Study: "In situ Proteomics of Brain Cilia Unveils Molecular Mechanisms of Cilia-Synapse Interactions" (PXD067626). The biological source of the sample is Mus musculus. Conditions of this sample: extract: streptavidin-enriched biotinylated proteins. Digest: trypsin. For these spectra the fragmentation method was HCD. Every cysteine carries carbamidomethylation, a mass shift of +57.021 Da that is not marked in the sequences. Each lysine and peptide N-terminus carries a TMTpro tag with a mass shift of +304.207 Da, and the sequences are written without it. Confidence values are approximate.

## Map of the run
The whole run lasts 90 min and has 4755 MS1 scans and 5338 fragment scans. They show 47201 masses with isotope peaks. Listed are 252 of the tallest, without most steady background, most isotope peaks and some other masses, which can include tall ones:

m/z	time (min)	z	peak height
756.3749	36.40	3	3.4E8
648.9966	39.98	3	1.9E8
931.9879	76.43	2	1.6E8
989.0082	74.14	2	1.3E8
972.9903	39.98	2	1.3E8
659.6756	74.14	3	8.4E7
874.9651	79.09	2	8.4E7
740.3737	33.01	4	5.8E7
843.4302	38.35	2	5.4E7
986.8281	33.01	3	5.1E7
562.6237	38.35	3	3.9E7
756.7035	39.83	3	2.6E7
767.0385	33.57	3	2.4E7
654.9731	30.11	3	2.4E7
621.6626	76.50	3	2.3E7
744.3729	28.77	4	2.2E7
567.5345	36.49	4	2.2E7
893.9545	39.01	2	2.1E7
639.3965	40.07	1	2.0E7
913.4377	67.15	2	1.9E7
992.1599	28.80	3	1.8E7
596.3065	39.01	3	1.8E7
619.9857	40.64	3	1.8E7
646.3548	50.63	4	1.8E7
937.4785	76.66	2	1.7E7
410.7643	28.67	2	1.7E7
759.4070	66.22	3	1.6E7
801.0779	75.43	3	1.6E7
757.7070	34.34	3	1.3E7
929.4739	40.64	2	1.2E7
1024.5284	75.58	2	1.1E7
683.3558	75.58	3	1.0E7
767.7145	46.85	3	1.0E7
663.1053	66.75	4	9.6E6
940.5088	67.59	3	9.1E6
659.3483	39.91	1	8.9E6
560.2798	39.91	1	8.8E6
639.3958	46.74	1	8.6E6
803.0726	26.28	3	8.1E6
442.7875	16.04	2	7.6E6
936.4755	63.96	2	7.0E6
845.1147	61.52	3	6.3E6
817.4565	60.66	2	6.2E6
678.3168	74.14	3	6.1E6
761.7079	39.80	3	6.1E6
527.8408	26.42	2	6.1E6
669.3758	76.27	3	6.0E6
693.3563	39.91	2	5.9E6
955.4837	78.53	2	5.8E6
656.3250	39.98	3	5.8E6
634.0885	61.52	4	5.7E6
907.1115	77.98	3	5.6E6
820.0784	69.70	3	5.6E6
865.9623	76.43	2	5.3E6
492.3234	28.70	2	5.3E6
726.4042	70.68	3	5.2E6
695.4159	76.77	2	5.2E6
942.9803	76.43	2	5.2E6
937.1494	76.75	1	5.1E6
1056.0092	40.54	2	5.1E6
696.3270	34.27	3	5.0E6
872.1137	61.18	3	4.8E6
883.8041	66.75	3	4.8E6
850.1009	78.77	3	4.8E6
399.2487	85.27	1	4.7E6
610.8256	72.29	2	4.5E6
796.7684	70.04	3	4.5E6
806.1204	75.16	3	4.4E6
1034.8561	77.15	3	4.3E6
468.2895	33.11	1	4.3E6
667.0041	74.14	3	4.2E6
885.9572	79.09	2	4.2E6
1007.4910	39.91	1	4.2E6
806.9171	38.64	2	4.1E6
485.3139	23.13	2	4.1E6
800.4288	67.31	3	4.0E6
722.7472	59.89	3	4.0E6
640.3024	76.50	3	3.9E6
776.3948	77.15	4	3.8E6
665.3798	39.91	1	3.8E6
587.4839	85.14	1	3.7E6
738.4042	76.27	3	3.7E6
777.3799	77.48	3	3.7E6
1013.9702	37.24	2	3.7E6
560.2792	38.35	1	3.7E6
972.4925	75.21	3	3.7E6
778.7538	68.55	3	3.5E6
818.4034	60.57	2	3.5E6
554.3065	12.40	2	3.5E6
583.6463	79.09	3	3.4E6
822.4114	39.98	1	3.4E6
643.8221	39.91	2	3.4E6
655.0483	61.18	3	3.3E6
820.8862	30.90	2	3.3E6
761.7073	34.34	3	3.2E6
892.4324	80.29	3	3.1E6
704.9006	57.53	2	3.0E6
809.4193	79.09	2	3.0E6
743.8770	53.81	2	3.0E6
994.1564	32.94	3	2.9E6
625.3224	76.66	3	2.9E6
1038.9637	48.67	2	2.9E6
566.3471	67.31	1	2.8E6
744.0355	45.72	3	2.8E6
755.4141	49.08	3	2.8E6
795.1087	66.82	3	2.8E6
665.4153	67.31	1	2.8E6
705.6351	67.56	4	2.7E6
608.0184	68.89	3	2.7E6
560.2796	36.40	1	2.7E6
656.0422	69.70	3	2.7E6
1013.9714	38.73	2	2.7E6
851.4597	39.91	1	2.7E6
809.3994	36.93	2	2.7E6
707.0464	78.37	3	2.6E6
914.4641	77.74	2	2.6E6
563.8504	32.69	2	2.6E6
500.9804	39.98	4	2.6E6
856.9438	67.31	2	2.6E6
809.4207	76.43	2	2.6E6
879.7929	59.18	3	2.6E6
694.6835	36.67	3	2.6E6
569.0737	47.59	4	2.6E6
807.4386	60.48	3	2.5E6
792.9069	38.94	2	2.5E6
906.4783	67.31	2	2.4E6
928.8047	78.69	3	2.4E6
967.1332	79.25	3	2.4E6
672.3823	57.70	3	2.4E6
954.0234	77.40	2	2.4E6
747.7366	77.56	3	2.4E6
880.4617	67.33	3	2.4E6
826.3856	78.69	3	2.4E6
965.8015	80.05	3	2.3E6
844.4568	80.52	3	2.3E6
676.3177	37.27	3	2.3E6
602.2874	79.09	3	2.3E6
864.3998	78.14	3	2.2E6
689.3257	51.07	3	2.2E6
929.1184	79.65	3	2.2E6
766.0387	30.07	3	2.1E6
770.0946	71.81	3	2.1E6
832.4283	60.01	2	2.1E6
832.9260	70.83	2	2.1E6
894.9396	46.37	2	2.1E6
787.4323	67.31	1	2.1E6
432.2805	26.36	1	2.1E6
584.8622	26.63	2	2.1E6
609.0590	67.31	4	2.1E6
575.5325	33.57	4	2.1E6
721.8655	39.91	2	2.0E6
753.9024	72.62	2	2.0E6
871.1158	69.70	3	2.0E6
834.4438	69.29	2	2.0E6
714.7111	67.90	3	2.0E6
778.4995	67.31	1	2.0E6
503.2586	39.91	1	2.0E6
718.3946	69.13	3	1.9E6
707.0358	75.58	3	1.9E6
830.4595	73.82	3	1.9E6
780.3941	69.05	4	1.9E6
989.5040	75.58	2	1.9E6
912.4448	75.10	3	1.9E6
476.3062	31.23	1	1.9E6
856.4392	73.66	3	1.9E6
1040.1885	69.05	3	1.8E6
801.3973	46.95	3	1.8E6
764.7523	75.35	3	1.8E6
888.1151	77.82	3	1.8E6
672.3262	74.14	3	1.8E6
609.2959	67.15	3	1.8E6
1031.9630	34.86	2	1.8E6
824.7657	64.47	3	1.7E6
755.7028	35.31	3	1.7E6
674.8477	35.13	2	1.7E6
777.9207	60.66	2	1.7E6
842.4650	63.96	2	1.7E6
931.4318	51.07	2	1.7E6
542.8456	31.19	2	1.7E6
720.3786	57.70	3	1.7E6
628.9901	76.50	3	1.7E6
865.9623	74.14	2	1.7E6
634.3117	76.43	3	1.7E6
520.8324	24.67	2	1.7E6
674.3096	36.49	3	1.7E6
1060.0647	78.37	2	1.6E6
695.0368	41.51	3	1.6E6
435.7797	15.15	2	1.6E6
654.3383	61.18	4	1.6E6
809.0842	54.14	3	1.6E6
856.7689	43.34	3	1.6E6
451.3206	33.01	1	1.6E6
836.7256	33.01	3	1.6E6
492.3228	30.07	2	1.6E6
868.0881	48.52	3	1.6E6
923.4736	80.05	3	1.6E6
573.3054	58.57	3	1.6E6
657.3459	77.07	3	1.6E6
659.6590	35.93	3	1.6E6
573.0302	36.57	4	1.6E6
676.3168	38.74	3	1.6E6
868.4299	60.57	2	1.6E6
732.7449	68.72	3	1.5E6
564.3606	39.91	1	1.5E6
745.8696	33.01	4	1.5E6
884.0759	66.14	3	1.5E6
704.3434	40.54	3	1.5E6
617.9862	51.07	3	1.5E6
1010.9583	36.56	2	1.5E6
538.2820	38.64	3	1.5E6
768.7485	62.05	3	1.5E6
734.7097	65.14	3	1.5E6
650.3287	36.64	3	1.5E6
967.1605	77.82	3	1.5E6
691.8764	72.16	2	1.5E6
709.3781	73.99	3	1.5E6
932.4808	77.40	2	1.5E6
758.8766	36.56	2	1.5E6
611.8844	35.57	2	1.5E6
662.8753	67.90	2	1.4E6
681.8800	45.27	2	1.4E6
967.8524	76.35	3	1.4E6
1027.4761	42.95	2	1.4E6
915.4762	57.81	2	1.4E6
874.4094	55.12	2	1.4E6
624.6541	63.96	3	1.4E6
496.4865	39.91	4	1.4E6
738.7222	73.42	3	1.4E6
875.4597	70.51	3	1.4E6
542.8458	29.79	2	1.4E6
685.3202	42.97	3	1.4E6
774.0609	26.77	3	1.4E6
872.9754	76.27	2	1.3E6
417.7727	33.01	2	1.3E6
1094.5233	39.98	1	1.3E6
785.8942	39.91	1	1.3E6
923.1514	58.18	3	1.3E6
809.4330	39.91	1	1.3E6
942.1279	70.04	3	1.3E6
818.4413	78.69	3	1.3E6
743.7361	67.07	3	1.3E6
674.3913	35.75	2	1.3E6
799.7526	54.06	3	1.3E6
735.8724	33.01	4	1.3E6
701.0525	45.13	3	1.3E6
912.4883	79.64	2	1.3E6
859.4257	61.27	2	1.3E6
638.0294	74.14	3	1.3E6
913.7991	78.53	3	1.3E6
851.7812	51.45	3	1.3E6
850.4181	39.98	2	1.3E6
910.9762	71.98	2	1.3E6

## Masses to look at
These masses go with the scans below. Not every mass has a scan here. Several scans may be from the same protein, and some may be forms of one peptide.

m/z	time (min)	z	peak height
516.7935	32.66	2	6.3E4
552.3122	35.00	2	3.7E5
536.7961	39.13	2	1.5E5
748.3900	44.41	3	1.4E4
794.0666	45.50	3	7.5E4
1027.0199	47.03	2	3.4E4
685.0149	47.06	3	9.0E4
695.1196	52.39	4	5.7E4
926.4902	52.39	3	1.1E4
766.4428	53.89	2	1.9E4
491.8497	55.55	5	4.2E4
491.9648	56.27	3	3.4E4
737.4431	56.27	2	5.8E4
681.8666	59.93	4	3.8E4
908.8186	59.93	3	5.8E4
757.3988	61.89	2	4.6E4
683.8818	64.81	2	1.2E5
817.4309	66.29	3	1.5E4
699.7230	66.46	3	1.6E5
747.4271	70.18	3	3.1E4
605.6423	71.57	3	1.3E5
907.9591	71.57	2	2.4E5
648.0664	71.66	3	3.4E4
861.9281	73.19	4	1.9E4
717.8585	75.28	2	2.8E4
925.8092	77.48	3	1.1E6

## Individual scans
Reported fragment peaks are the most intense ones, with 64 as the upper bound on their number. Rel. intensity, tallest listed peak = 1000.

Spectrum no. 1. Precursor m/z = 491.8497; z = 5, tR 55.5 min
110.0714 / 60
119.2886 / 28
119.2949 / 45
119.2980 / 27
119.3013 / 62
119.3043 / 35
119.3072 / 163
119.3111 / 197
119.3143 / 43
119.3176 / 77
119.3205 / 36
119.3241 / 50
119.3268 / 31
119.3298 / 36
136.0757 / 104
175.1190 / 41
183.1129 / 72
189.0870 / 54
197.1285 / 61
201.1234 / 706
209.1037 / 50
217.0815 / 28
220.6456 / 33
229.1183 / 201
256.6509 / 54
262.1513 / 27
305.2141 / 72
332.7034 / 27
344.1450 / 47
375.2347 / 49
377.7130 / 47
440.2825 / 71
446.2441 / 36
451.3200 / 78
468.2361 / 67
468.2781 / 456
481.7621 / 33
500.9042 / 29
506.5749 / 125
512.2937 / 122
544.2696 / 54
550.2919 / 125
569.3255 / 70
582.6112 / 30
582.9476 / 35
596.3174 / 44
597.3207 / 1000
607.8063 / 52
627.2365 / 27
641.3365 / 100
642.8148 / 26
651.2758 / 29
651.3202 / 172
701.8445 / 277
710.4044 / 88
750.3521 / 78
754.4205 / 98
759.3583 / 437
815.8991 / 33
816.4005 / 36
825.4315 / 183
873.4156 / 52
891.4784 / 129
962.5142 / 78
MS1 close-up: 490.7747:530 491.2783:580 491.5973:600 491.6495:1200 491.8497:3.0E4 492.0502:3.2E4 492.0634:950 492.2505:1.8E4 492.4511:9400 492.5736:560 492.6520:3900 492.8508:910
Best hit: YEIDLDTSDHAHLEHISR (prob. 0.99)
Source protein: ATP-dependent 6-phosphofructokinase, muscle type (Pfkm, P47857)
Identified fragments:
110.07	imm. H
136.08	imm. Y
175.12	y1
183.11	IS-H2O internal
189.09	TS internal
201.12	IS internal
209.10	HA internal
217.08	DT internal
229.12	ID internal
256.65	y4^2
262.15	y2
305.21	whole tag
344.15	DLD internal
375.23	y3
377.71	y6^2
440.28	a1
446.24	y7^2
468.24	y12^3
468.28	b1
481.76	y8^2
506.57	y13^3
512.29	y4
544.27	y14^3
550.29	y9^2
569.33	a2
582.61	y15^3
582.95	y15^3 M+1
597.32	b2
607.81	y10^2
641.34	y5
651.32	y11^2
701.84	y12^2
710.40	b3
750.35	y13-H2O^2
754.42	y6
759.36	y13^2
815.90	y14^2
816.40	y14^2 M+1
825.43	b4
873.42	y15^2
891.48	y7
962.51	y8

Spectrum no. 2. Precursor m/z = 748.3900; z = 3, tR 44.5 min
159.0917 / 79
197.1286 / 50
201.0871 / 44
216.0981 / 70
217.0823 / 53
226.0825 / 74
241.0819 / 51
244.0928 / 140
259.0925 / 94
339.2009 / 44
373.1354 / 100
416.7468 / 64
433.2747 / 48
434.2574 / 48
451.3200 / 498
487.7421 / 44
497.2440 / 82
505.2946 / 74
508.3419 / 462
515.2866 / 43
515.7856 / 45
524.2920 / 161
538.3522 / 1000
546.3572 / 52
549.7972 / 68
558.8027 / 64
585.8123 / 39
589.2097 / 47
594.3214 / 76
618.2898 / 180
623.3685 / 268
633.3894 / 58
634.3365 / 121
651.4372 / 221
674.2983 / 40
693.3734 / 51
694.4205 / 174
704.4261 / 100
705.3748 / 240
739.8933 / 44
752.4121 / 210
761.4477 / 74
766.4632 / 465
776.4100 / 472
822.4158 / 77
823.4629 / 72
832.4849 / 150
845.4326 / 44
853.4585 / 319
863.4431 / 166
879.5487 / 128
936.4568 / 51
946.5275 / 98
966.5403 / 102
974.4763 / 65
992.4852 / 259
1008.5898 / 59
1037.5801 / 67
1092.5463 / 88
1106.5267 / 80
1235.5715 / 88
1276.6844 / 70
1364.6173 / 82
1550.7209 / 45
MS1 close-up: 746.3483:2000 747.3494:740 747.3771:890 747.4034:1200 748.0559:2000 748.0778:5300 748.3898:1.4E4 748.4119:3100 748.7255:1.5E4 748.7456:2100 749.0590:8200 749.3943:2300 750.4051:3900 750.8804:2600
Best hit: EAEAASENEEIDISK (prob. 0.99)
Source protein: FRY like transcription coactivator (Fryl, F8VQ05)
Identified fragments:
201.09	AE internal
216.10	EN-CO internal
217.08	SE internal
226.08	EN-H2O internal
241.08	EE-H2O internal
244.09	EN internal
259.09	EE internal
373.14	ENE internal
434.26	b1
451.32	y1
505.29	b2
538.35	y2
634.34	b3
651.44	y3
705.37	b4
766.46	y4
776.41	b5
845.43	b6-H2O
863.44	b6
879.55	y5
974.48	b7-H2O
992.49	b7
1008.59	y6
1106.53	b8
1235.57	b9
1364.62	b10
Likely co-fragmented peptide: QLSAGANTSAALTEDGK (3+, m/z 748.08): y2 508.34, b2 546.36, y3 623.37, b3 633.39, b4 704.43, y4 752.41, b5 761.45, b6 832.48, y5 853.46, b7 946.53, y6 966.54, y7 1037.58, b11 1276.68

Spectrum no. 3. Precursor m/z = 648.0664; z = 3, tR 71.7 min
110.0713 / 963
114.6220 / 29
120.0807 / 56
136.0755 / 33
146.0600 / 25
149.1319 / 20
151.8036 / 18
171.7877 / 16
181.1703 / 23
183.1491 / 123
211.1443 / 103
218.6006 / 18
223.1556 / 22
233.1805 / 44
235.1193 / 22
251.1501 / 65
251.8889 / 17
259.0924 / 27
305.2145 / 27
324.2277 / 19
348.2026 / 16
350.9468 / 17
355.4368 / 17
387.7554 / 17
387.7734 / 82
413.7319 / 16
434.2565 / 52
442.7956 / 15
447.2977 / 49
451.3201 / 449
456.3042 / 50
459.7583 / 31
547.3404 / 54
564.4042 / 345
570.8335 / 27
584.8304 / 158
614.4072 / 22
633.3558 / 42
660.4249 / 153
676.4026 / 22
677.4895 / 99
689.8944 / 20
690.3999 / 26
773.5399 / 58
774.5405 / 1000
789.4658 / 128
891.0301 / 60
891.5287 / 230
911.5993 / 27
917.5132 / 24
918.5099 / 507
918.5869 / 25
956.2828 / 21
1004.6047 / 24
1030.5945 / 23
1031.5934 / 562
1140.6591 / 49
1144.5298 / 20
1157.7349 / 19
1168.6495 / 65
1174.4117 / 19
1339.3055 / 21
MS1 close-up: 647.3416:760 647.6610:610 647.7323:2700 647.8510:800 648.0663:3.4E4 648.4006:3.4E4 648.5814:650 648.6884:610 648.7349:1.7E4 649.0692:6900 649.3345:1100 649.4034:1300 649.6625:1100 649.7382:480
Best hit: ELIEELHPIIK (prob. 0.99)
Source protein: FRY like transcription coactivator (Fryl, F8VQ05)
Identified fragments:
110.07	imm. H
183.15	PI-CO internal
211.14	PI internal
223.16	LH-CO internal
235.12	HP internal
251.15	LH internal
259.09	EE internal
305.21	whole tag
324.23	PII internal
348.20	LHP internal
387.77	y4^2
434.26	b1
451.32	y1
456.30	y5^2
547.34	b2
564.40	y2
584.83	b7^2
633.36	b8^2
660.42	b3
677.49	y3
689.89	b9^2
690.40	b9^2 M+1
774.54	y4
789.47	b4
911.60	y5
918.51	b5
1031.59	b6
1140.66	a7
1168.65	b7

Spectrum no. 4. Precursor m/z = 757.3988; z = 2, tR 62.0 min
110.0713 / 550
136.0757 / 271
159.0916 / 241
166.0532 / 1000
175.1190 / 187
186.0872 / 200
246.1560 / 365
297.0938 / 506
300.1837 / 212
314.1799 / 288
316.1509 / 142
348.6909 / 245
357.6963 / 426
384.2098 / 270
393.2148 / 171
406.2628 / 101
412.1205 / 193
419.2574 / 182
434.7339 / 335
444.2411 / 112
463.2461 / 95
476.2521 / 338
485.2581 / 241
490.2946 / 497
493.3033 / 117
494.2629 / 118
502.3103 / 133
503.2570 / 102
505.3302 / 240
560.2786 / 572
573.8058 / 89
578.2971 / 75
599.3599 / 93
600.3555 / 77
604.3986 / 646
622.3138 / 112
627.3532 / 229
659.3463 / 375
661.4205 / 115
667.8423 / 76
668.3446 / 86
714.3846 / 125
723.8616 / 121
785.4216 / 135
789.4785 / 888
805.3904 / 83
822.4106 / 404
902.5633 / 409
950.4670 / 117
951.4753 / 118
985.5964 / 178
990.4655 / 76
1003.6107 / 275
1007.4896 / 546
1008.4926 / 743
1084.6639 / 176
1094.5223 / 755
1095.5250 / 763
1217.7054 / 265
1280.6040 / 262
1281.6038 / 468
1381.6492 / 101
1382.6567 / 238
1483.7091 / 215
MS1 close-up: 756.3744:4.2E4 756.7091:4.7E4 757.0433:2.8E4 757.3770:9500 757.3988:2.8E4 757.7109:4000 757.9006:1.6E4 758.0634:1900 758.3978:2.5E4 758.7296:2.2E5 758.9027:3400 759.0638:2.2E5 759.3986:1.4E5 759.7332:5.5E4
Best hit: TVVGQITVDMM[+15.9949] (prob. 0.95)
Source protein: Citrate synthase, mitochondrial (Cs, Q9CZU6)
Identified fragments:
166.05	y1
297.09	y2
316.15	TVD internal
406.26	b1
412.12	y3
505.33	b2
604.40	b3
661.42	b4
789.48	b5
902.56	b6
985.60	b7-H2O
1003.61	b7
1084.66	b8-H2O
1217.71	b9

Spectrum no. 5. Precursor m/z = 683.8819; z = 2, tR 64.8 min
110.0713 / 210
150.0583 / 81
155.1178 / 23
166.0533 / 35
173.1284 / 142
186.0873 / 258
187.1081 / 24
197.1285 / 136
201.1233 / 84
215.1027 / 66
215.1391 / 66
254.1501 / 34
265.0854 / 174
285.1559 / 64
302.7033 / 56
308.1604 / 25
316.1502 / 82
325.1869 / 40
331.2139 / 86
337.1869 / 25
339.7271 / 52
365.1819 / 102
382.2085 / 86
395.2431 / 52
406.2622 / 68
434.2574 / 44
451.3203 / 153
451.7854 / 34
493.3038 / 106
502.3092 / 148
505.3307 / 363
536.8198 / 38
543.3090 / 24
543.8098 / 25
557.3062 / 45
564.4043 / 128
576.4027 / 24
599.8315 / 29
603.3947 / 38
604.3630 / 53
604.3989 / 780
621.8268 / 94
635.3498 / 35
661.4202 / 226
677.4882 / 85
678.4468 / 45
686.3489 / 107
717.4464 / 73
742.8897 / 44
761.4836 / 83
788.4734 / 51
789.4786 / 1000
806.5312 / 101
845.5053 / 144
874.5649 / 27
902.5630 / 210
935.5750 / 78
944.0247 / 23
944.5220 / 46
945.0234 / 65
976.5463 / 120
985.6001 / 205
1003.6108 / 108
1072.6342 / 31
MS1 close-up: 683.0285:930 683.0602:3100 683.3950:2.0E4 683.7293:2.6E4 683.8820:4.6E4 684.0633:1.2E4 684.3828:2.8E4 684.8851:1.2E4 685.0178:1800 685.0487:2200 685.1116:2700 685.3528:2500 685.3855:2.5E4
Against scan 4, this peptide measures about 147.03 Da lighter. The peaks in common include that scan's b1, b2, b3, b4, b5, b6 and b7. Shifted by that mass: scan 4's y2 to 150.06 (y1 here), y3 to 265.09 (y2 here).
Best hit: TVVGQITVDM (prob. 0.99)
Source protein: Citrate synthase, mitochondrial (Cs, Q9CZU6)
Identified fragments:
150.06	y1
173.13	TV-CO internal
186.09	GQ internal
187.11	VD-CO internal
197.13	IT-H2O internal
201.12	TV internal
215.10	VD internal
215.14	IT internal
265.09	y2
285.16	VGQ internal
316.15	TVD internal
406.26	b1
505.33	b2
576.40	a3
604.40	b3
661.42	b4
761.48	a5
789.48	b5
874.56	a6
902.56	b6
985.60	b7-H2O
1003.61	b7

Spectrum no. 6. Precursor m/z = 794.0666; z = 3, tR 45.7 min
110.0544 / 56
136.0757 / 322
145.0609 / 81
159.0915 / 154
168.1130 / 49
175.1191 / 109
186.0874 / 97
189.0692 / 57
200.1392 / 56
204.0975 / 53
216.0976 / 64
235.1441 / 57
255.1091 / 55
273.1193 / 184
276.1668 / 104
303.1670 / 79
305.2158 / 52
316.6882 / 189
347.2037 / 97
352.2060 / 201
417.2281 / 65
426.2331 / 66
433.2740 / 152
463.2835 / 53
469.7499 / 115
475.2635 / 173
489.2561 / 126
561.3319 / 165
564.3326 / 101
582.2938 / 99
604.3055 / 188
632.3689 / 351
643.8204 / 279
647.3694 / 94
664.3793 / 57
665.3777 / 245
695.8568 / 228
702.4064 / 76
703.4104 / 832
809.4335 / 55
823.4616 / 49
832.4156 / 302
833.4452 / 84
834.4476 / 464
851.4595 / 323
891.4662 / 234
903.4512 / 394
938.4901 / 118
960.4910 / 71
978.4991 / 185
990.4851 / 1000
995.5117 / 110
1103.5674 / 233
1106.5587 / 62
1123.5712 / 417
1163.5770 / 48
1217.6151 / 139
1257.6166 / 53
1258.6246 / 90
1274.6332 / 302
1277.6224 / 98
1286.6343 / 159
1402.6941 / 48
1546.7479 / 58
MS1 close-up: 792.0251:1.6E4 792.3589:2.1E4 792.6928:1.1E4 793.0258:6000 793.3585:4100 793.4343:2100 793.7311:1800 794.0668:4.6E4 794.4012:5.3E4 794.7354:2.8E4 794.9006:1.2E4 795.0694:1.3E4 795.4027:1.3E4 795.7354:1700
Best hit: QQAAMGSQGNLSAEVEQATR (prob. 0.99)
Source protein: V-type proton ATPase subunit G 2 (Atp6v1g2, Q9WTT4)
Identified fragments:
145.06	GS internal
175.12	y1
186.09	QG internal
189.07	MG internal
216.10	SQ internal
255.11	GSQ-H2O internal
273.12	GSQ internal
276.17	y2
305.22	whole tag
347.20	y3
433.27	b1
475.26	y4
561.33	b2
604.31	y5
632.37	b3
703.41	b4
832.42	y7
834.45	b5
891.47	b6
903.45	y8
960.49	b7-H2O
978.50	b7
990.49	y9
1103.57	y10
1106.56	b8
1163.58	b9
1217.62	y11
1257.62	y12-NH3
1274.63	y12
1277.62	b10
1402.69	y13
1546.75	y15

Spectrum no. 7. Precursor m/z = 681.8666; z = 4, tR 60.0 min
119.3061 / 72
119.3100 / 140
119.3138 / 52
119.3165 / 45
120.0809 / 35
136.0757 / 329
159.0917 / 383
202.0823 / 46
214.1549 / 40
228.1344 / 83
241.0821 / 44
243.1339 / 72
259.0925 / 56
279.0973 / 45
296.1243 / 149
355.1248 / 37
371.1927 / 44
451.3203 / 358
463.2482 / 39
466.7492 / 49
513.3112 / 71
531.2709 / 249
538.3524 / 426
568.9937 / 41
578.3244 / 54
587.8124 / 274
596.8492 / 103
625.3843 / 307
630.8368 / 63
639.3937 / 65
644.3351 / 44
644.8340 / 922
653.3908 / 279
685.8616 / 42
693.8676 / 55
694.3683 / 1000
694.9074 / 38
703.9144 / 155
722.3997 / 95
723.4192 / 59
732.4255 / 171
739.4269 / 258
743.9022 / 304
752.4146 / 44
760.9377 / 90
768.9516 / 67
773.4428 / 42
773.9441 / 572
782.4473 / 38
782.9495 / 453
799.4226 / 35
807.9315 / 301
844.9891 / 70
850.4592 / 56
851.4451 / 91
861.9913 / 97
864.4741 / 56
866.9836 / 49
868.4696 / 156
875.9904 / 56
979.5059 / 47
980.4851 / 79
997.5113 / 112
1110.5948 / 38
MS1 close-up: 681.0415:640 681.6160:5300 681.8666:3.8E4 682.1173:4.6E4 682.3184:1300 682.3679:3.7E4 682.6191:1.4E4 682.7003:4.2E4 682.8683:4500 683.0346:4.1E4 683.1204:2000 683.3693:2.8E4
Best hit: AHFSGQELNVVQIEENSSK (prob. 0.99)
Source protein: EH domain-binding protein 1 (Ehbp1, Q69ZW3)
Identified fragments:
120.08	imm. F
202.08	NS internal
228.13	LN internal
241.08	EE-H2O internal
243.13	EL internal
259.09	EE internal
371.19	QEL internal
451.32	y1
466.75	b6^2
513.31	b2
531.27	b7^2
538.35	y2
587.81	b8^2
625.38	y3
644.83	b9^2
685.86	b10-NH3^2
694.37	b10^2
722.40	y4-NH3
739.43	y4
743.90	b11^2
799.42	b12-NH3^2
807.93	b12^2
850.46	y5-H2O
851.45	y5-NH3
864.47	b13^2
868.47	y5
979.51	y6-H2O
980.49	y6-NH3
997.51	y6
1110.59	y7

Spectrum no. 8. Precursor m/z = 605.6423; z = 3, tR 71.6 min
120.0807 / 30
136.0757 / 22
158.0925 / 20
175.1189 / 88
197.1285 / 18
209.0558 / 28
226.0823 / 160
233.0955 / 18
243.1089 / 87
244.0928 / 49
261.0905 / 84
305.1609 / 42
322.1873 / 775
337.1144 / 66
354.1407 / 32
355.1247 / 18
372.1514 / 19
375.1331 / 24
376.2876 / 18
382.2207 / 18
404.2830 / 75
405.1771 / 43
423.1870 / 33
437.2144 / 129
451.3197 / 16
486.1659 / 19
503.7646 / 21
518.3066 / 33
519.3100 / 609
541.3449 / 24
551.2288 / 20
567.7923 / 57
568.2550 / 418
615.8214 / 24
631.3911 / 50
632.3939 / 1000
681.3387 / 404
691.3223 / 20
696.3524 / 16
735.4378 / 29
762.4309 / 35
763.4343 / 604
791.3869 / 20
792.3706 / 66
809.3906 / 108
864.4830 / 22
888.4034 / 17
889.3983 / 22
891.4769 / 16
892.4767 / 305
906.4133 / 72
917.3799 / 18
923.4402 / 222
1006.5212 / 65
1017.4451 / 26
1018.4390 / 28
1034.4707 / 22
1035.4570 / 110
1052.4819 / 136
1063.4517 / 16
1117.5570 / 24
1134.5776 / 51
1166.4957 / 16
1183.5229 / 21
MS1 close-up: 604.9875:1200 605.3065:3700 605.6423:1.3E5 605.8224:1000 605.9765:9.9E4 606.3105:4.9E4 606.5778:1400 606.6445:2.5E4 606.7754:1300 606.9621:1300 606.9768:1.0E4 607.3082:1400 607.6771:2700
Best hit: VDIMENQIMDFR (prob. 0.99)
Source protein: Glutathione S-transferase Mu 5 (Gstm5, P48774)
Identified fragments:
120.08	imm. F
158.09	y1-NH3
175.12	y1
226.08	EN-H2O internal
233.10	ME-CO internal
243.11	NQ internal
244.09	EN internal
261.09	ME internal
305.16	y2-NH3
322.19	y2
354.14	ENQ-H2O internal
372.15	ENQ internal
375.13	MEN internal
376.29	a1
404.28	b1
437.21	y3
519.31	b2
551.23	y4-NH3
568.26	y4
632.39	b3
681.34	y5
735.44	a4
763.43	b4
791.39	y6-H2O
792.37	y6-NH3
809.39	y6
864.48	a5
892.48	b5
906.41	y7-NH3
923.44	y7
1006.52	b6
1034.47	y8-H2O
1035.46	y8-NH3
1052.48	y8
1117.56	b7-NH3
1134.58	b7
1166.50	y9-NH3
1183.52	y9

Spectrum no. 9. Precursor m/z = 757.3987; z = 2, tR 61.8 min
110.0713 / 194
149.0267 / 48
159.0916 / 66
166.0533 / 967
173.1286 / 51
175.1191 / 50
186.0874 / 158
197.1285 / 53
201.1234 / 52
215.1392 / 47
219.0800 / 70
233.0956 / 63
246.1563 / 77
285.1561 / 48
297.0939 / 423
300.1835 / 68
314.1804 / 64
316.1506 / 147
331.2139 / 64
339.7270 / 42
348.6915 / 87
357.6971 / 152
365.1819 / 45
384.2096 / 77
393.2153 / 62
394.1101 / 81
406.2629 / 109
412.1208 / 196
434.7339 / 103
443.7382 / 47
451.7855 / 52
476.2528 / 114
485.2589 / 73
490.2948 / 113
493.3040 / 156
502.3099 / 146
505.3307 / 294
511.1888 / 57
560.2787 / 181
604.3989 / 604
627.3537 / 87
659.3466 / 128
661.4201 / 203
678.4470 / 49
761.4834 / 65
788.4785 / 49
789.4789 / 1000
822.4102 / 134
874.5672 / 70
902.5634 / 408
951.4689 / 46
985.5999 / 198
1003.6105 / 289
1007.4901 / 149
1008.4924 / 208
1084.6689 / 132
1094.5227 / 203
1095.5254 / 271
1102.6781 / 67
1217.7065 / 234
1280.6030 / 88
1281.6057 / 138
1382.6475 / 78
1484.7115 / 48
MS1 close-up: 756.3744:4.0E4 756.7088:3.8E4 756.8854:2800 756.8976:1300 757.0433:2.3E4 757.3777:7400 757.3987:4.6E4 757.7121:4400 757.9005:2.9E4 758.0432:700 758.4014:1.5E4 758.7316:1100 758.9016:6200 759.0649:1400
Same precursor as scan 4 and at about the same time. Shared peaks include scan 4's b4, b5, b6, b7, b9, y1, y2 and y3.
Best hit: TVVGQITVDMM[+15.9949] (prob. 0.99)
Source protein: Citrate synthase, mitochondrial (Cs, Q9CZU6)
Identified fragments:
166.05	y1
173.13	TV-CO internal
186.09	GQ internal
197.13	IT-H2O internal
201.12	TV internal
215.14	IT internal
233.10	y2-CH4SO
285.16	VGQ internal
297.09	y2
316.15	TVD internal
394.11	y3-H2O
406.26	b1
412.12	y3
505.33	b2
511.19	y4
604.40	b3
661.42	b4
761.48	a5
789.48	b5
874.57	a6
902.56	b6
985.60	b7-H2O
1003.61	b7
1084.67	b8-H2O
1102.68	b8
1217.71	b9

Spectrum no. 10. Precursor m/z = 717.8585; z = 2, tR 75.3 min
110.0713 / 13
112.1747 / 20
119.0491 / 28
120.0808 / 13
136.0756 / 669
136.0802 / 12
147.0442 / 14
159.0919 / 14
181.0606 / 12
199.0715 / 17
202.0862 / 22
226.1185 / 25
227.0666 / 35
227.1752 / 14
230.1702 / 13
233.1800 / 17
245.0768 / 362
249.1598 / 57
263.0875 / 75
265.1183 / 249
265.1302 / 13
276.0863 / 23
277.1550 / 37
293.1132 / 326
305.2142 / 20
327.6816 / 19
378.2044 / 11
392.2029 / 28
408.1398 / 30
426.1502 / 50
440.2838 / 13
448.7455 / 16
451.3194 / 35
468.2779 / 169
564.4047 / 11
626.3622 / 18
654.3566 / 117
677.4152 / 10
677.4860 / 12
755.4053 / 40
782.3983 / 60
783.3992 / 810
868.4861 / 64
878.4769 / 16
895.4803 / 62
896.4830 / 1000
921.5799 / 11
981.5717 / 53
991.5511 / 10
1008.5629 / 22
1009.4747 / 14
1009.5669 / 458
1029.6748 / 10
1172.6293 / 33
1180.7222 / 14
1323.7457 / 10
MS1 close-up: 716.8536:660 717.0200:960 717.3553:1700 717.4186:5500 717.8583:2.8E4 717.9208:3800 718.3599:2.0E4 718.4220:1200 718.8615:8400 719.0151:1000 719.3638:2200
Best hit: YWELIYED (prob. 0.99)
Source protein: Citrate synthase, mitochondrial (Cs, Q9CZU6)
Identified fragments:
136.08	imm. Y
159.09	imm. W
227.18	LI internal
245.08	y2-H2O
249.16	IY-CO internal
263.09	y2
265.12	YE-CO internal
277.16	IY internal
293.11	YE internal
305.21	whole tag
408.14	y3-H2O
426.15	y3
440.28	a1
468.28	b1
626.36	a2
654.36	b2
755.41	a3
783.40	b3
868.49	a4
878.48	b4-H2O
896.48	b4
981.57	a5
991.55	b5-H2O
1009.57	b5
1172.63	b6

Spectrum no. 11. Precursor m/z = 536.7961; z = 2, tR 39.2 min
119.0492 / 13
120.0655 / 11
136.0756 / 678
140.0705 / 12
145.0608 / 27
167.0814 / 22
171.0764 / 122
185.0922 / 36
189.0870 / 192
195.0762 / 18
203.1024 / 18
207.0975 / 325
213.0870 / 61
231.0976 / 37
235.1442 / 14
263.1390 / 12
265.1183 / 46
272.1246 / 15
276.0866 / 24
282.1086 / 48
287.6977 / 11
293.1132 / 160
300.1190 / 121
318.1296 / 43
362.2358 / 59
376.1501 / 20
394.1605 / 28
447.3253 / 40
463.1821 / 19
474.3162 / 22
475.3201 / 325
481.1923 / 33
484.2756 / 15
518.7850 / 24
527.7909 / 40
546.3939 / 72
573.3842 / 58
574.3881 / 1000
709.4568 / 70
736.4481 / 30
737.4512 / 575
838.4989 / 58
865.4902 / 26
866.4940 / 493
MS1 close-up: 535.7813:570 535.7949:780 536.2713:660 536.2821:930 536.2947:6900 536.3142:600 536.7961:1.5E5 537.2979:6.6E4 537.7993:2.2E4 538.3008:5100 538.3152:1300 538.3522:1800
Best hit: GLVYETS (prob. 0.95)
Source protein: Citrate synthase, mitochondrial (Cs, Q9CZU6)
Identified fragments:
136.08	imm. Y
189.09	y2-H2O
203.10	ET-CO internal
207.10	y2
213.09	ET-H2O internal
231.10	ET internal
235.14	VY-CO internal
263.14	VY internal
265.12	YE-CO internal
293.11	YE internal
318.13	y3-H2O
362.24	b1
376.15	YET-H2O internal
394.16	YET internal
447.33	a2
475.32	b2
481.19	y4-H2O
527.79	prec-H2O^2
546.39	a3
574.39	b3
709.46	a4
737.45	b4
838.50	a5
866.49	b5

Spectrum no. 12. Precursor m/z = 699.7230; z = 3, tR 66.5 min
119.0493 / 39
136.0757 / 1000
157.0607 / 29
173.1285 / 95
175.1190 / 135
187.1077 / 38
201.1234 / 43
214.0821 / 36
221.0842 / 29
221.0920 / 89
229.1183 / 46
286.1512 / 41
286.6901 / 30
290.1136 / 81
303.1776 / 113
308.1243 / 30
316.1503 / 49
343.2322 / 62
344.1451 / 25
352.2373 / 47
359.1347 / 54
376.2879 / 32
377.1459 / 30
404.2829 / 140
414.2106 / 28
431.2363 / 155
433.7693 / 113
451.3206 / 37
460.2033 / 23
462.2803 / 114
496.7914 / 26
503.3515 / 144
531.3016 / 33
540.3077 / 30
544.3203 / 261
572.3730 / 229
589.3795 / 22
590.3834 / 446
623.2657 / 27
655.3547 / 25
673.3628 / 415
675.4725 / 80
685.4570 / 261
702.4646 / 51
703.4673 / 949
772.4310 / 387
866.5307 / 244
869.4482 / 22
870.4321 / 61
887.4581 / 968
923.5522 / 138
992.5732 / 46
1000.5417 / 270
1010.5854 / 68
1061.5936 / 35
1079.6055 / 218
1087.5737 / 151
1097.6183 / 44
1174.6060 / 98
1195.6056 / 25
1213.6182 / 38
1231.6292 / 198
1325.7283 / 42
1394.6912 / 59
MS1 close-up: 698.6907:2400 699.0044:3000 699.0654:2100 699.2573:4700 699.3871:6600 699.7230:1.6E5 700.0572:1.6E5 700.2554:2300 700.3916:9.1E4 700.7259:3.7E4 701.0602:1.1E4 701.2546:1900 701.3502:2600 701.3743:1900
Best hit: VVSIYGSSIDVELQQR (prob. 0.99)
Source protein: AP-1 complex subunit gamma-1 (Ap1g1, P22892)
Identified fragments:
136.08	imm. Y
173.13	SI-CO internal
175.12	y1
187.11	VS internal
201.12	SI internal
221.09	YG internal
229.12	ID internal
286.15	y2-NH3
290.11	YGS-H2O internal
303.18	y2
308.12	YGS internal
316.15	SID internal
344.15	DVE internal
376.29	a1
404.28	b1
414.21	y3-NH3
431.24	y3
503.35	b2
544.32	y4
572.37	b3-H2O
590.38	b3
655.35	y5-H2O
673.36	y5
675.47	a4
685.46	b4-H2O
703.47	b4
772.43	y6
866.53	b5
869.45	y7-H2O
870.43	y7-NH3
887.46	y7
923.55	b6
992.57	b7-H2O
1000.54	y8
1010.59	b7
1079.61	b8-H2O
1087.57	y9
1097.62	b8
1174.61	y10
1213.62	y11-H2O
1231.63	y11
1325.73	b10
1394.69	y12

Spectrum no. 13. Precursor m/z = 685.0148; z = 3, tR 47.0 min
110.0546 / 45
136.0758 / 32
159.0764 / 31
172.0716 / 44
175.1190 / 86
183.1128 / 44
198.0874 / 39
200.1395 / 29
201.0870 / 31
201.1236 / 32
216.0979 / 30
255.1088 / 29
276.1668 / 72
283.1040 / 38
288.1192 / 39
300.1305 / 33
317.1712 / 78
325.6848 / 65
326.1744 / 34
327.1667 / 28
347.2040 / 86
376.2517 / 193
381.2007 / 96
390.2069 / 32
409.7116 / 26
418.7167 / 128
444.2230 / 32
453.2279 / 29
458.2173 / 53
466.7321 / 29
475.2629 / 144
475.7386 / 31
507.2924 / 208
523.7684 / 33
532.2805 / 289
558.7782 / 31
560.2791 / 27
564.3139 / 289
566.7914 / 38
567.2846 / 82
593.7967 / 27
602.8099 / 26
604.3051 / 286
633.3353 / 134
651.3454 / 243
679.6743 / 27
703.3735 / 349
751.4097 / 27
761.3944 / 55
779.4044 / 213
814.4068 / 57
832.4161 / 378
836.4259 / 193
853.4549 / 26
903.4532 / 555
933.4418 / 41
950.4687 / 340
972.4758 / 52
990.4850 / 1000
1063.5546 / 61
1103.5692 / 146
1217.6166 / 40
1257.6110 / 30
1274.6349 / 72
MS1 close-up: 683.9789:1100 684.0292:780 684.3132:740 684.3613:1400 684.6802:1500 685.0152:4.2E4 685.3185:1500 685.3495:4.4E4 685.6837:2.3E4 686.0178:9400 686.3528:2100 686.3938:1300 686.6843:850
Against scan 6, this peptide measures about 327.16 Da lighter. Shared peaks include that scan's y4, y5, y7, y8, y9, y10, y11 and y12. Shifted by that mass: that scan's b4 to 376.25 (b1 here), b5 to 507.29 (b2 here), b6 to 564.31 (b3 here), b7 to 651.35 (b4 here), b8 to 779.40 (b5 here).
Best hit: AMGSQGNLSAEVEQATR (prob. 0.99)
Source protein: V-type proton ATPase subunit G 2 (Atp6v1g2, Q9WTT4)
Identified fragments:
159.08	SA internal
172.07	GN internal
175.12	y1
183.11	LS-H2O internal
198.09	SQ-H2O internal
201.09	AE internal
201.12	LS internal
216.10	SQ internal
276.17	y2
288.12	SAE internal
300.13	QGN internal
347.20	y3
376.25	b1
475.26	y4
507.29	b2
564.31	b3
604.31	y5
633.34	b4-H2O
651.35	b4
703.37	y6
751.41	a5
761.39	b5-H2O
779.40	b5
814.41	y7-H2O
832.42	y7
836.43	b6
903.45	y8
933.44	b7-NH3
950.47	b7
972.48	y9-H2O
990.49	y9
1063.55	b8
1103.57	y10
1217.62	y11
1257.61	y12-NH3
1274.63	y12

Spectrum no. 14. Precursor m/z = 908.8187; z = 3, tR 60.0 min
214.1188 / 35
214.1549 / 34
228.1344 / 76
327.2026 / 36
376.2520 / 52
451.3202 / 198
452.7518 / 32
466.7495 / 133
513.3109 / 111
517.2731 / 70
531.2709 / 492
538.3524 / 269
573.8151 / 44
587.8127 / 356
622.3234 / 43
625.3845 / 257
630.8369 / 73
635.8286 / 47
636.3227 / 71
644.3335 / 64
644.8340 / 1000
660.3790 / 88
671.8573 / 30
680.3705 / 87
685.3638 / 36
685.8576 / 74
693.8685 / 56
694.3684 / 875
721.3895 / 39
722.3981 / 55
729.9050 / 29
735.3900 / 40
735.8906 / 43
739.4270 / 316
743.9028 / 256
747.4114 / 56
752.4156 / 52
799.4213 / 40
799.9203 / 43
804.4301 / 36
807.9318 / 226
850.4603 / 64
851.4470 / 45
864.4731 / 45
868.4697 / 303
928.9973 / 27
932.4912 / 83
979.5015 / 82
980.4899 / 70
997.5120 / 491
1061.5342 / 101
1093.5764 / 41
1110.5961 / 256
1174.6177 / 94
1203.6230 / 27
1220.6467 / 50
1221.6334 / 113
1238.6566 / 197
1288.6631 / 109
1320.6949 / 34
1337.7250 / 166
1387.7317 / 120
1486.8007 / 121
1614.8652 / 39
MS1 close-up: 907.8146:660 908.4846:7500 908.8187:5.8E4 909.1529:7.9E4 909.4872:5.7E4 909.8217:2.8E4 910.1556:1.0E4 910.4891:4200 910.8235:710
The same neutral mass as scan 7, at another charge and at about the same time. The peaks in common include that scan's b13^2, y1, y2, y3, y4, y5, y6 and y7.
Best hit: AHFSGQELNVVQIEENSSK (prob. 0.99)
Source protein: EH domain-binding protein 1 (Ehbp1, Q69ZW3)
Identified fragments:
214.12	NV internal
228.13	LN internal
327.20	LNV internal
376.25	b1
451.32	y1
466.75	b6^2
513.31	b2
531.27	b7^2
538.35	y2
587.81	b8^2
625.38	y3
635.83	b9-H2O^2
636.32	b9-NH3^2
644.83	b9^2
660.38	b3
685.36	b10-H2O^2
685.86	b10-NH3^2
694.37	b10^2
722.40	y4-NH3
735.39	b11-NH3^2
735.89	b11-NH3^2 M+1
739.43	y4
743.90	b11^2
747.41	b4
799.42	b12-NH3^2
799.92	b12-NH3^2 M+1
804.43	b5
807.93	b12^2
850.46	y5-H2O
851.45	y5-NH3
864.47	b13^2
868.47	y5
929.00	b14^2
932.49	b6
979.50	y6-H2O
980.49	y6-NH3
997.51	y6
1061.53	b7
1093.58	y7-NH3
1110.60	y7
1174.62	b8
1220.65	y8-H2O
1221.63	y8-NH3
1238.66	y8
1288.66	b9
1320.69	y9-NH3
1337.73	y9
1387.73	b10
1486.80	b11
1614.87	b12

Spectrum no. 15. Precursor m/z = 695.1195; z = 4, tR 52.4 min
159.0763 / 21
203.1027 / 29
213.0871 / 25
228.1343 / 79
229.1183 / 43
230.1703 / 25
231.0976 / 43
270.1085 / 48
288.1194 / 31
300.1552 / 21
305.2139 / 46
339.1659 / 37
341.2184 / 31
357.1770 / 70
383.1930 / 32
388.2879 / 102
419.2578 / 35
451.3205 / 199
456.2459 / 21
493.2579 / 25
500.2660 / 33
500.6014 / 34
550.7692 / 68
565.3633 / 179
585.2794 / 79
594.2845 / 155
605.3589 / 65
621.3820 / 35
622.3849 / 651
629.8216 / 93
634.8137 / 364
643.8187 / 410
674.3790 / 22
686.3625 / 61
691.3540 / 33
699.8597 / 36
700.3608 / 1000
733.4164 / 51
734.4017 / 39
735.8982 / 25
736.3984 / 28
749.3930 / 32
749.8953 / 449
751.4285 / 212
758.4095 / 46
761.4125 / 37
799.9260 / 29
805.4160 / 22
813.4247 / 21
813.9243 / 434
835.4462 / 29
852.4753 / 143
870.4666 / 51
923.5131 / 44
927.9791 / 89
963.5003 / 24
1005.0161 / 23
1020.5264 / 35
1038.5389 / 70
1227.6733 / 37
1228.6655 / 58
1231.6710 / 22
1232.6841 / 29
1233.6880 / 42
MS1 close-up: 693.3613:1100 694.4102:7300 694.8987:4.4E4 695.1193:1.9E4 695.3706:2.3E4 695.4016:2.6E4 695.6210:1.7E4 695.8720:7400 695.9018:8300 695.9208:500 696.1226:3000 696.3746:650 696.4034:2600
Best hit: NPSASHSDSVLVQIDATEGNK (prob. 0.99)
Source protein: Intermembrane lipid transfer protein VPS13C (Vps13c, Q8BX70)
Identified fragments:
159.08	SA internal
203.10	TE-CO internal
213.09	TE-H2O internal
228.13	VQ internal
229.12	ID internal
231.10	TE internal
270.11	DAT-H2O internal
288.12	DAT internal
300.16	IDA internal
305.21	whole tag
341.22	LVQ internal
357.18	QID internal
419.26	b1
451.32	y1
456.25	VQID internal
493.26	b7^2
550.77	b8^2
565.36	y2
585.28	b9-H2O^2
594.28	b9^2
605.36	y3-NH3
622.38	y3
634.81	b10-H2O^2
643.82	b10^2
674.38	b4
691.35	b11-H2O^2
700.36	b11^2
733.42	y4-H2O
734.40	y4-NH3
749.90	b12^2
751.43	y4
761.41	b5
805.42	b13-NH3^2
813.92	b13^2
835.45	y5-NH3
852.48	y5
870.47	b14^2
923.51	y6
927.98	b15^2
963.50	b16^2
1005.02	b17-H2O^2
1020.53	y7-H2O
1038.54	y7

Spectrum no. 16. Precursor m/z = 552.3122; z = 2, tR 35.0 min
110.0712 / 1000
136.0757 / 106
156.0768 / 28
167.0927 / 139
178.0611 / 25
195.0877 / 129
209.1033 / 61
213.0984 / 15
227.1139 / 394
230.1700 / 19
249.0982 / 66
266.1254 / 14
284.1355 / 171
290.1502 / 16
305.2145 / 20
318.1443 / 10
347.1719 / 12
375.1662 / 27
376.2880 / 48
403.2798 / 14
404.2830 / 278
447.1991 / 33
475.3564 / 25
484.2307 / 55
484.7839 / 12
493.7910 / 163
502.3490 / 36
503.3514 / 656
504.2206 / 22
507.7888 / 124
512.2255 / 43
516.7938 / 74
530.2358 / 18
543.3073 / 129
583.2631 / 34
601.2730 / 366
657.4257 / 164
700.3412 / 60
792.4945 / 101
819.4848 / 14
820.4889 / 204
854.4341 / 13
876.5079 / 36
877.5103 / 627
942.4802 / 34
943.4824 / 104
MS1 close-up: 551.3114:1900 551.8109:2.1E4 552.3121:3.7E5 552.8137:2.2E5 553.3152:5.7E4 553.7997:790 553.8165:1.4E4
Best hit: VVPGYGHA (prob. 0.99)
Source protein: Citrate synthase, mitochondrial (Cs, Q9CZU6)
Identified fragments:
110.07	imm. H
136.08	imm. Y
167.09	GH-CO internal
195.09	GH internal
209.10	y2-H2O
227.11	y2
266.13	y3-H2O
284.14	y3
305.21	whole tag
318.14	PGY internal
375.17	PGYG internal
376.29	a1
404.28	b1
447.20	y4
475.36	a2
503.35	b2
504.22	y5
507.79	b7^2
512.23	PGYGH internal
543.31	prec-H2O^2
601.27	y6
657.43	b4
700.34	y7
792.49	a5
820.49	b5
877.51	b6

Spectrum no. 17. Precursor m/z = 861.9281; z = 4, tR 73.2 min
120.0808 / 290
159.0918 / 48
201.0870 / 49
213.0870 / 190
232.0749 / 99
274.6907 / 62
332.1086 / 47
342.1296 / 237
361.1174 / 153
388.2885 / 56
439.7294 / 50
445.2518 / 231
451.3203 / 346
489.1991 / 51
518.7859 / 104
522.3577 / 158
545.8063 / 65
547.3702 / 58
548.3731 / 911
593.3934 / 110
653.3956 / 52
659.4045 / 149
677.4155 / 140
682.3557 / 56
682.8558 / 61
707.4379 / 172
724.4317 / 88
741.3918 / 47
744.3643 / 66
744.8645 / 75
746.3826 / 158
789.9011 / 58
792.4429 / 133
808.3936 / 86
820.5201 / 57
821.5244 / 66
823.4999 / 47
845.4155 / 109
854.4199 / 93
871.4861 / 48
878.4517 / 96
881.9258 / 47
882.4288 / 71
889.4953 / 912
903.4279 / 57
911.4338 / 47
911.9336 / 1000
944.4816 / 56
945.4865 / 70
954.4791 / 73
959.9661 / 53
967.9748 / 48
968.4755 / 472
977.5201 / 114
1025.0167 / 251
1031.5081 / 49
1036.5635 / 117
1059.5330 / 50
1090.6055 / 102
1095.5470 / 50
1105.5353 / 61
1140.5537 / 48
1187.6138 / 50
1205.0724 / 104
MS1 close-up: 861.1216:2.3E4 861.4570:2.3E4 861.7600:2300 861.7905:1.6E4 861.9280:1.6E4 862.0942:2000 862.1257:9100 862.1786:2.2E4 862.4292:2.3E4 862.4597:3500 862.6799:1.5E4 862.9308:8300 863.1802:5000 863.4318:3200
Best hit: LCYHVLGTDQSEDILCAEFPDEPK (prob. 0.99)
Source protein: Prolyl endopeptidase (Prep, Q9QUR6)
Identified fragments:
120.08	imm. F
201.09	AE internal
213.09	PD internal
232.07	CA internal
274.69	y2^2
332.11	SED internal
342.13	PDE internal
361.12	CAE internal
439.73	b4^2
445.25	y5^2
451.32	y1
489.20	EFPD internal
518.79	y6^2
545.81	b6^2
548.37	y2
659.40	y3-H2O
677.42	y3
682.36	b9^2
682.86	b9^2 M+1
741.39	b3
746.38	b10^2
789.90	b11^2
792.44	y4
845.42	b12-H2O^2
854.42	b12^2
871.49	y5-H2O
878.45	b4
889.50	y5
903.43	b13-NH3^2
911.93	b13^2
959.97	b14-NH3^2
968.48	b14^2
977.52	b5
1025.02	b15^2
1036.56	y6
1090.61	b6
1140.55	b17^2
1205.07	b18^2

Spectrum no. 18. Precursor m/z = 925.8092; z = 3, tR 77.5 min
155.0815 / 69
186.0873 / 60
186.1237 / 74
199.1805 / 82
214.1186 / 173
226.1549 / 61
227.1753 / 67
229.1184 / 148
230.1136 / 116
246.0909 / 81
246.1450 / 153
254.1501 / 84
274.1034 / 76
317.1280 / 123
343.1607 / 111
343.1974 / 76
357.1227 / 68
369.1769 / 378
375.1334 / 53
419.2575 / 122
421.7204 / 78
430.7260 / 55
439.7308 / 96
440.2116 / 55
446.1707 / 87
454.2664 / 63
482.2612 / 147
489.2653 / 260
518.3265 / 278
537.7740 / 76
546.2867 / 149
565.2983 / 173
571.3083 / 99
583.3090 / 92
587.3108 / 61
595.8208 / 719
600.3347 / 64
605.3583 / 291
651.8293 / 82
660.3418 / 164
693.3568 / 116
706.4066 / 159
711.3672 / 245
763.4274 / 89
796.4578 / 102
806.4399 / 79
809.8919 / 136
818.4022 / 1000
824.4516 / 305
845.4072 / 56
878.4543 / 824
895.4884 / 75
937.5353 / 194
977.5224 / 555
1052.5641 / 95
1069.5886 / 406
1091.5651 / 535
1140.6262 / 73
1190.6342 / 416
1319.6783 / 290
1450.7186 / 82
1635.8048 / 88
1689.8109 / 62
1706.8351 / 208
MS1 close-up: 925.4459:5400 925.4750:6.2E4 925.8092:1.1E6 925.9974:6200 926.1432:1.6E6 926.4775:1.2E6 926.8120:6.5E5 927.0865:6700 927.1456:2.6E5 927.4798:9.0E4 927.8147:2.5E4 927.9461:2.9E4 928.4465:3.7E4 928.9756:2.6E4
Best hit: NVSTGDVNVEMNAAPGVDLTQLLN (prob. 0.99)
Source protein: Keratin, type I cytoskeletal 10 (KRT10, P13645, Homo sapiens) (or a close relative), a common contaminant
Identified fragments:
155.08	PG internal
186.09	NA internal
186.12	VN-CO internal
199.18	LL-CO internal
214.12	VN internal
227.18	LL internal
229.12	y2-NH3
230.11	TQ internal
246.09	MN internal
246.15	y2
254.15	PGV internal
274.10	TGD internal
317.13	MNA internal
343.16	NVE internal
343.20	LTQ internal
357.12	EMN-H2O internal
369.18	PGVD internal
375.13	EMN internal
419.26	b1
446.17	EMNA internal
482.26	PGVDL internal
518.33	b2
571.31	y5-NH3
583.31	PGVDLT internal
605.36	b3
706.41	b4
763.43	b5
878.45	b6
977.52	b7
1052.56	y10-NH3
1069.59	y10
1091.57	b8
1140.63	y11
1190.63	b9
1319.68	b10
1450.72	b11
1635.80	b13
1689.81	b14-NH3
1706.84	b14

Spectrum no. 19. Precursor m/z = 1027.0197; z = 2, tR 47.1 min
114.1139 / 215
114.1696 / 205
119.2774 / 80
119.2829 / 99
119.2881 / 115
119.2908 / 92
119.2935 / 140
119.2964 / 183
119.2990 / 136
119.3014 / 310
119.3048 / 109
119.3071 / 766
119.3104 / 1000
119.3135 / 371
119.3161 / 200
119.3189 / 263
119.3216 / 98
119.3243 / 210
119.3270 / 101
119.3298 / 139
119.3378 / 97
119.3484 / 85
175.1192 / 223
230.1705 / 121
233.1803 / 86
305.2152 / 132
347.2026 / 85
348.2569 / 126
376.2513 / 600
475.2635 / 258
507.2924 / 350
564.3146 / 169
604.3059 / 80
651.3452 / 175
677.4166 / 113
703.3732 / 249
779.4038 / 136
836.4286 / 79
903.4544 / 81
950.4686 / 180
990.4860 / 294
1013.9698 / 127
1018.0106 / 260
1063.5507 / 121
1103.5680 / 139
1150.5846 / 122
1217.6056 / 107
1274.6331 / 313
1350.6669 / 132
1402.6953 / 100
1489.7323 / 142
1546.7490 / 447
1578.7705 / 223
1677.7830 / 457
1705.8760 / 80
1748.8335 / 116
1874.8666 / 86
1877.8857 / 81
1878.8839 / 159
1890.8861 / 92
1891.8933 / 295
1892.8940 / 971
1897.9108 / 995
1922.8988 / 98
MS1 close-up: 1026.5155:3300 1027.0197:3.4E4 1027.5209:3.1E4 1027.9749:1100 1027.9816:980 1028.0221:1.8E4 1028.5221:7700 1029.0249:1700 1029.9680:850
The same neutral mass as scan 13, in a different charge state and at about the same time. Shared peaks include that scan's y4, y5, y6, y8, y9, y10, y11 and y12.
Best hit: AMGSQGNLSAEVEQATR (prob. 0.99)
Source protein: V-type proton ATPase subunit G 2 (Atp6v1g2, Q9WTT4)
Identified fragments:
175.12	y1
305.22	whole tag
347.20	y3
348.26	a1
376.25	b1
475.26	y4
507.29	b2
564.31	b3
604.31	y5
651.35	b4
703.37	y6
779.40	b5
836.43	b6
903.45	y8
950.47	b7
990.49	y9
1018.01	prec-H2O^2
1063.55	b8
1103.57	y10
1150.58	b9
1217.61	y11
1274.63	y12
1350.67	b11
1402.70	y13
1489.73	y14
1546.75	y15
1578.77	b13
1677.78	y16

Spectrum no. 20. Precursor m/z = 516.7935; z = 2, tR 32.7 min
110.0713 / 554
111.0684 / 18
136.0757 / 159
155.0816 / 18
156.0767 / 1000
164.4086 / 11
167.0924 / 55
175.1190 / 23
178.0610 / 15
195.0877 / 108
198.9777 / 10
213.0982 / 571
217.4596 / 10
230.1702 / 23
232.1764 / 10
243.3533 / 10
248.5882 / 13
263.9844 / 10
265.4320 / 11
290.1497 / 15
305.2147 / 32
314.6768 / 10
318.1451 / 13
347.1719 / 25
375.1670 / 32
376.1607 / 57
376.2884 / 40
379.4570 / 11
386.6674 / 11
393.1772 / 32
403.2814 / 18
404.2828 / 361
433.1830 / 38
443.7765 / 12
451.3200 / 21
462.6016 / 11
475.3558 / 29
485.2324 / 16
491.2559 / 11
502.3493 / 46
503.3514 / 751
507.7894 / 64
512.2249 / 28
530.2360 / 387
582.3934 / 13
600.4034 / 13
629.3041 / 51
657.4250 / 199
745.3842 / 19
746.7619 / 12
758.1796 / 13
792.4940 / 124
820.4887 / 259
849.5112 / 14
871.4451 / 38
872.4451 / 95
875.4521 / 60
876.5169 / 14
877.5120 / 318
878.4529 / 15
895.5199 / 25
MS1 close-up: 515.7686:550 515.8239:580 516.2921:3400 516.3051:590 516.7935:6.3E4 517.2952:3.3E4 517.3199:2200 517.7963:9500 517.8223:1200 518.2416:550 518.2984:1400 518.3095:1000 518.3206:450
Relative to scan 16, the neutral mass is about 71.04 Da lighter. Recurring here: scan 16's b1, b2, b4, b5 and b6. Shifted by that mass: that scan's y2 to 156.08 (y1 here), y3 to 213.10 (y2 here), y4 to 376.16 (y3 here), y5 to 433.18 (y4 here), y6 to 530.24 (y5 here).
Best hit: VVPGYGH (prob. 0.99)
Source protein: Citrate synthase, mitochondrial (Cs, Q9CZU6)
Identified fragments:
110.07	imm. H
136.08	imm. Y
155.08	PG internal
156.08	y1
195.09	y2-H2O
213.10	y2
305.21	whole tag
318.15	PGY internal
375.17	PGYG internal
376.16	y3
376.29	a1
404.28	b1
433.18	y4
475.36	a2
503.35	b2
507.79	prec-H2O^2
530.24	y5
582.39	b3-H2O
600.40	b3
629.30	y6
657.43	b4
792.49	a5
820.49	b5
849.51	a6
877.51	b6

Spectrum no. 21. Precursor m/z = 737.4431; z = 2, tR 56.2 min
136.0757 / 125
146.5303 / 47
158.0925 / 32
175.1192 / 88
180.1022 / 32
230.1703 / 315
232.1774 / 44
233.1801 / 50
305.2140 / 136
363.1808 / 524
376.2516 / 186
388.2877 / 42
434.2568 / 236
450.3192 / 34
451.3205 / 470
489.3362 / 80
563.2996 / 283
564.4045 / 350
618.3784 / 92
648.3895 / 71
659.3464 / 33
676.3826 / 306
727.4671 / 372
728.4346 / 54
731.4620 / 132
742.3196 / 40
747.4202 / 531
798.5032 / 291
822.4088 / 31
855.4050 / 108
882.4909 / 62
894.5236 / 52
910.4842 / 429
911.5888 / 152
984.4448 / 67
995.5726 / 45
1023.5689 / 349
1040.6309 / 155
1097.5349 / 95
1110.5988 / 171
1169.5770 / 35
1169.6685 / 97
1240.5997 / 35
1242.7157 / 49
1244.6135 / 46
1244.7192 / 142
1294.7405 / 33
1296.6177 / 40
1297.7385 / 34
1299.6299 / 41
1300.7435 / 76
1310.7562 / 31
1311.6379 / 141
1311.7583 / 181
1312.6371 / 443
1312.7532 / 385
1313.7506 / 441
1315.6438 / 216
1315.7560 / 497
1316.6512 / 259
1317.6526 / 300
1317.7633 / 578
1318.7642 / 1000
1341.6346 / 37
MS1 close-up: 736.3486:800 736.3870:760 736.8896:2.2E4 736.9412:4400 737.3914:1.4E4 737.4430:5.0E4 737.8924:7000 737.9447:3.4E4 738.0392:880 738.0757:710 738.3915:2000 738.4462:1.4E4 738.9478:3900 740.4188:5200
Best hit: EELAYLK (prob. 0.99)
Source protein: Keratin, type I cytoskeletal 10 (KRT10, P13645, Homo sapiens) (or a close relative), a common contaminant
Identified fragments:
136.08	imm. Y
305.21	whole tag
434.26	b1
451.32	y1
563.30	b2
564.40	y2
648.39	a3
676.38	b3
727.47	y3
728.43	prec-H2O^2
747.42	b4
798.50	y4
882.49	a5
910.48	b5
911.59	y5
995.57	a6
1023.57	b6
1040.63	y6

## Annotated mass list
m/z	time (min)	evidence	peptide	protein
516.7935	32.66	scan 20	VVPGYGH	Cs
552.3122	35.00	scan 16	VVPGYGHA	Cs
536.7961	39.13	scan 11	GLVYETS	Cs
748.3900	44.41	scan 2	EAEAASENEEIDISK	Fryl
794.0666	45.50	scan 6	QQAAMGSQGNLSAEVEQATR	Atp6v1g2
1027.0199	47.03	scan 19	AMGSQGNLSAEVEQATR	Atp6v1g2
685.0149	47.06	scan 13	AMGSQGNLSAEVEQATR	Atp6v1g2
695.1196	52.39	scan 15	NPSASHSDSVLVQIDATEGNK	Vps13c
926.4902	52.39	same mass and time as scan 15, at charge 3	NPSASHSDSVLVQIDATEGNK	Vps13c
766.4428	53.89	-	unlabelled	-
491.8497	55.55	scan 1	YEIDLDTSDHAHLEHISR	Pfkm
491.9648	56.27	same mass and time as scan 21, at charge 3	EELAYLK	KRT10 of Homo sapiens (or a close relative), a contaminant
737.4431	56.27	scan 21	EELAYLK	KRT10 of Homo sapiens (or a close relative), a contaminant
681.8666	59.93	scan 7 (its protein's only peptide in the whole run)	AHFSGQELNVVQIEENSSK	Ehbp1 (rests on one peptide)
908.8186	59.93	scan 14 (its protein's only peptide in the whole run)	AHFSGQELNVVQIEENSSK	Ehbp1 (rests on one peptide)
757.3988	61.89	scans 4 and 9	TVVGQITVDMM[+15.9949]	Cs
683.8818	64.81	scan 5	TVVGQITVDM	Cs
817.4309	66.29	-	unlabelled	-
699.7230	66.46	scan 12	VVSIYGSSIDVELQQR	Ap1g1
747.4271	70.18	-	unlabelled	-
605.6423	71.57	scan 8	VDIMENQIMDFR	Gstm5
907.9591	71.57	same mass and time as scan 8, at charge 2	VDIMENQIMDFR	Gstm5
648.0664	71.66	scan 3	ELIEELHPIIK	Fryl
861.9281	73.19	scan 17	LCYHVLGTDQSEDILCAEFPDEPK	Prep
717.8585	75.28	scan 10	YWELIYED	Cs
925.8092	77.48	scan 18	NVSTGDVNVEMNAAPGVDLTQLLN	KRT10 of Homo sapiens (or a close relative), a contaminant

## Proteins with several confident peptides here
- Scans 2 and 3: 2 peptides of FRY like transcription coactivator (Fryl, F8VQ05). These scans cover residues 951-961 and 2875-2889 of its 3007 residues.
- Scans 4, 5, 9, 10, 11, 16 and 20: 6 peptides of Citrate synthase, mitochondrial (Cs, Q9CZU6). These scans cover residues 58-68, 77-83, 194-201 and 341-348 of its 464 residues.
- Scans 6, 13 and 19: 2 peptides of V-type proton ATPase subunit G 2 (Atp6v1g2, Q9WTT4). These scans cover residues 59-78 of its 118 residues.
- Scans 18 and 21: 2 peptides of Keratin, type I cytoskeletal 10 (KRT10, P13645, Homo sapiens), a common contaminant. These scans cover residues 278-284 and 296-319 of its 584 residues. 1 of the peptides could also come from a close relative.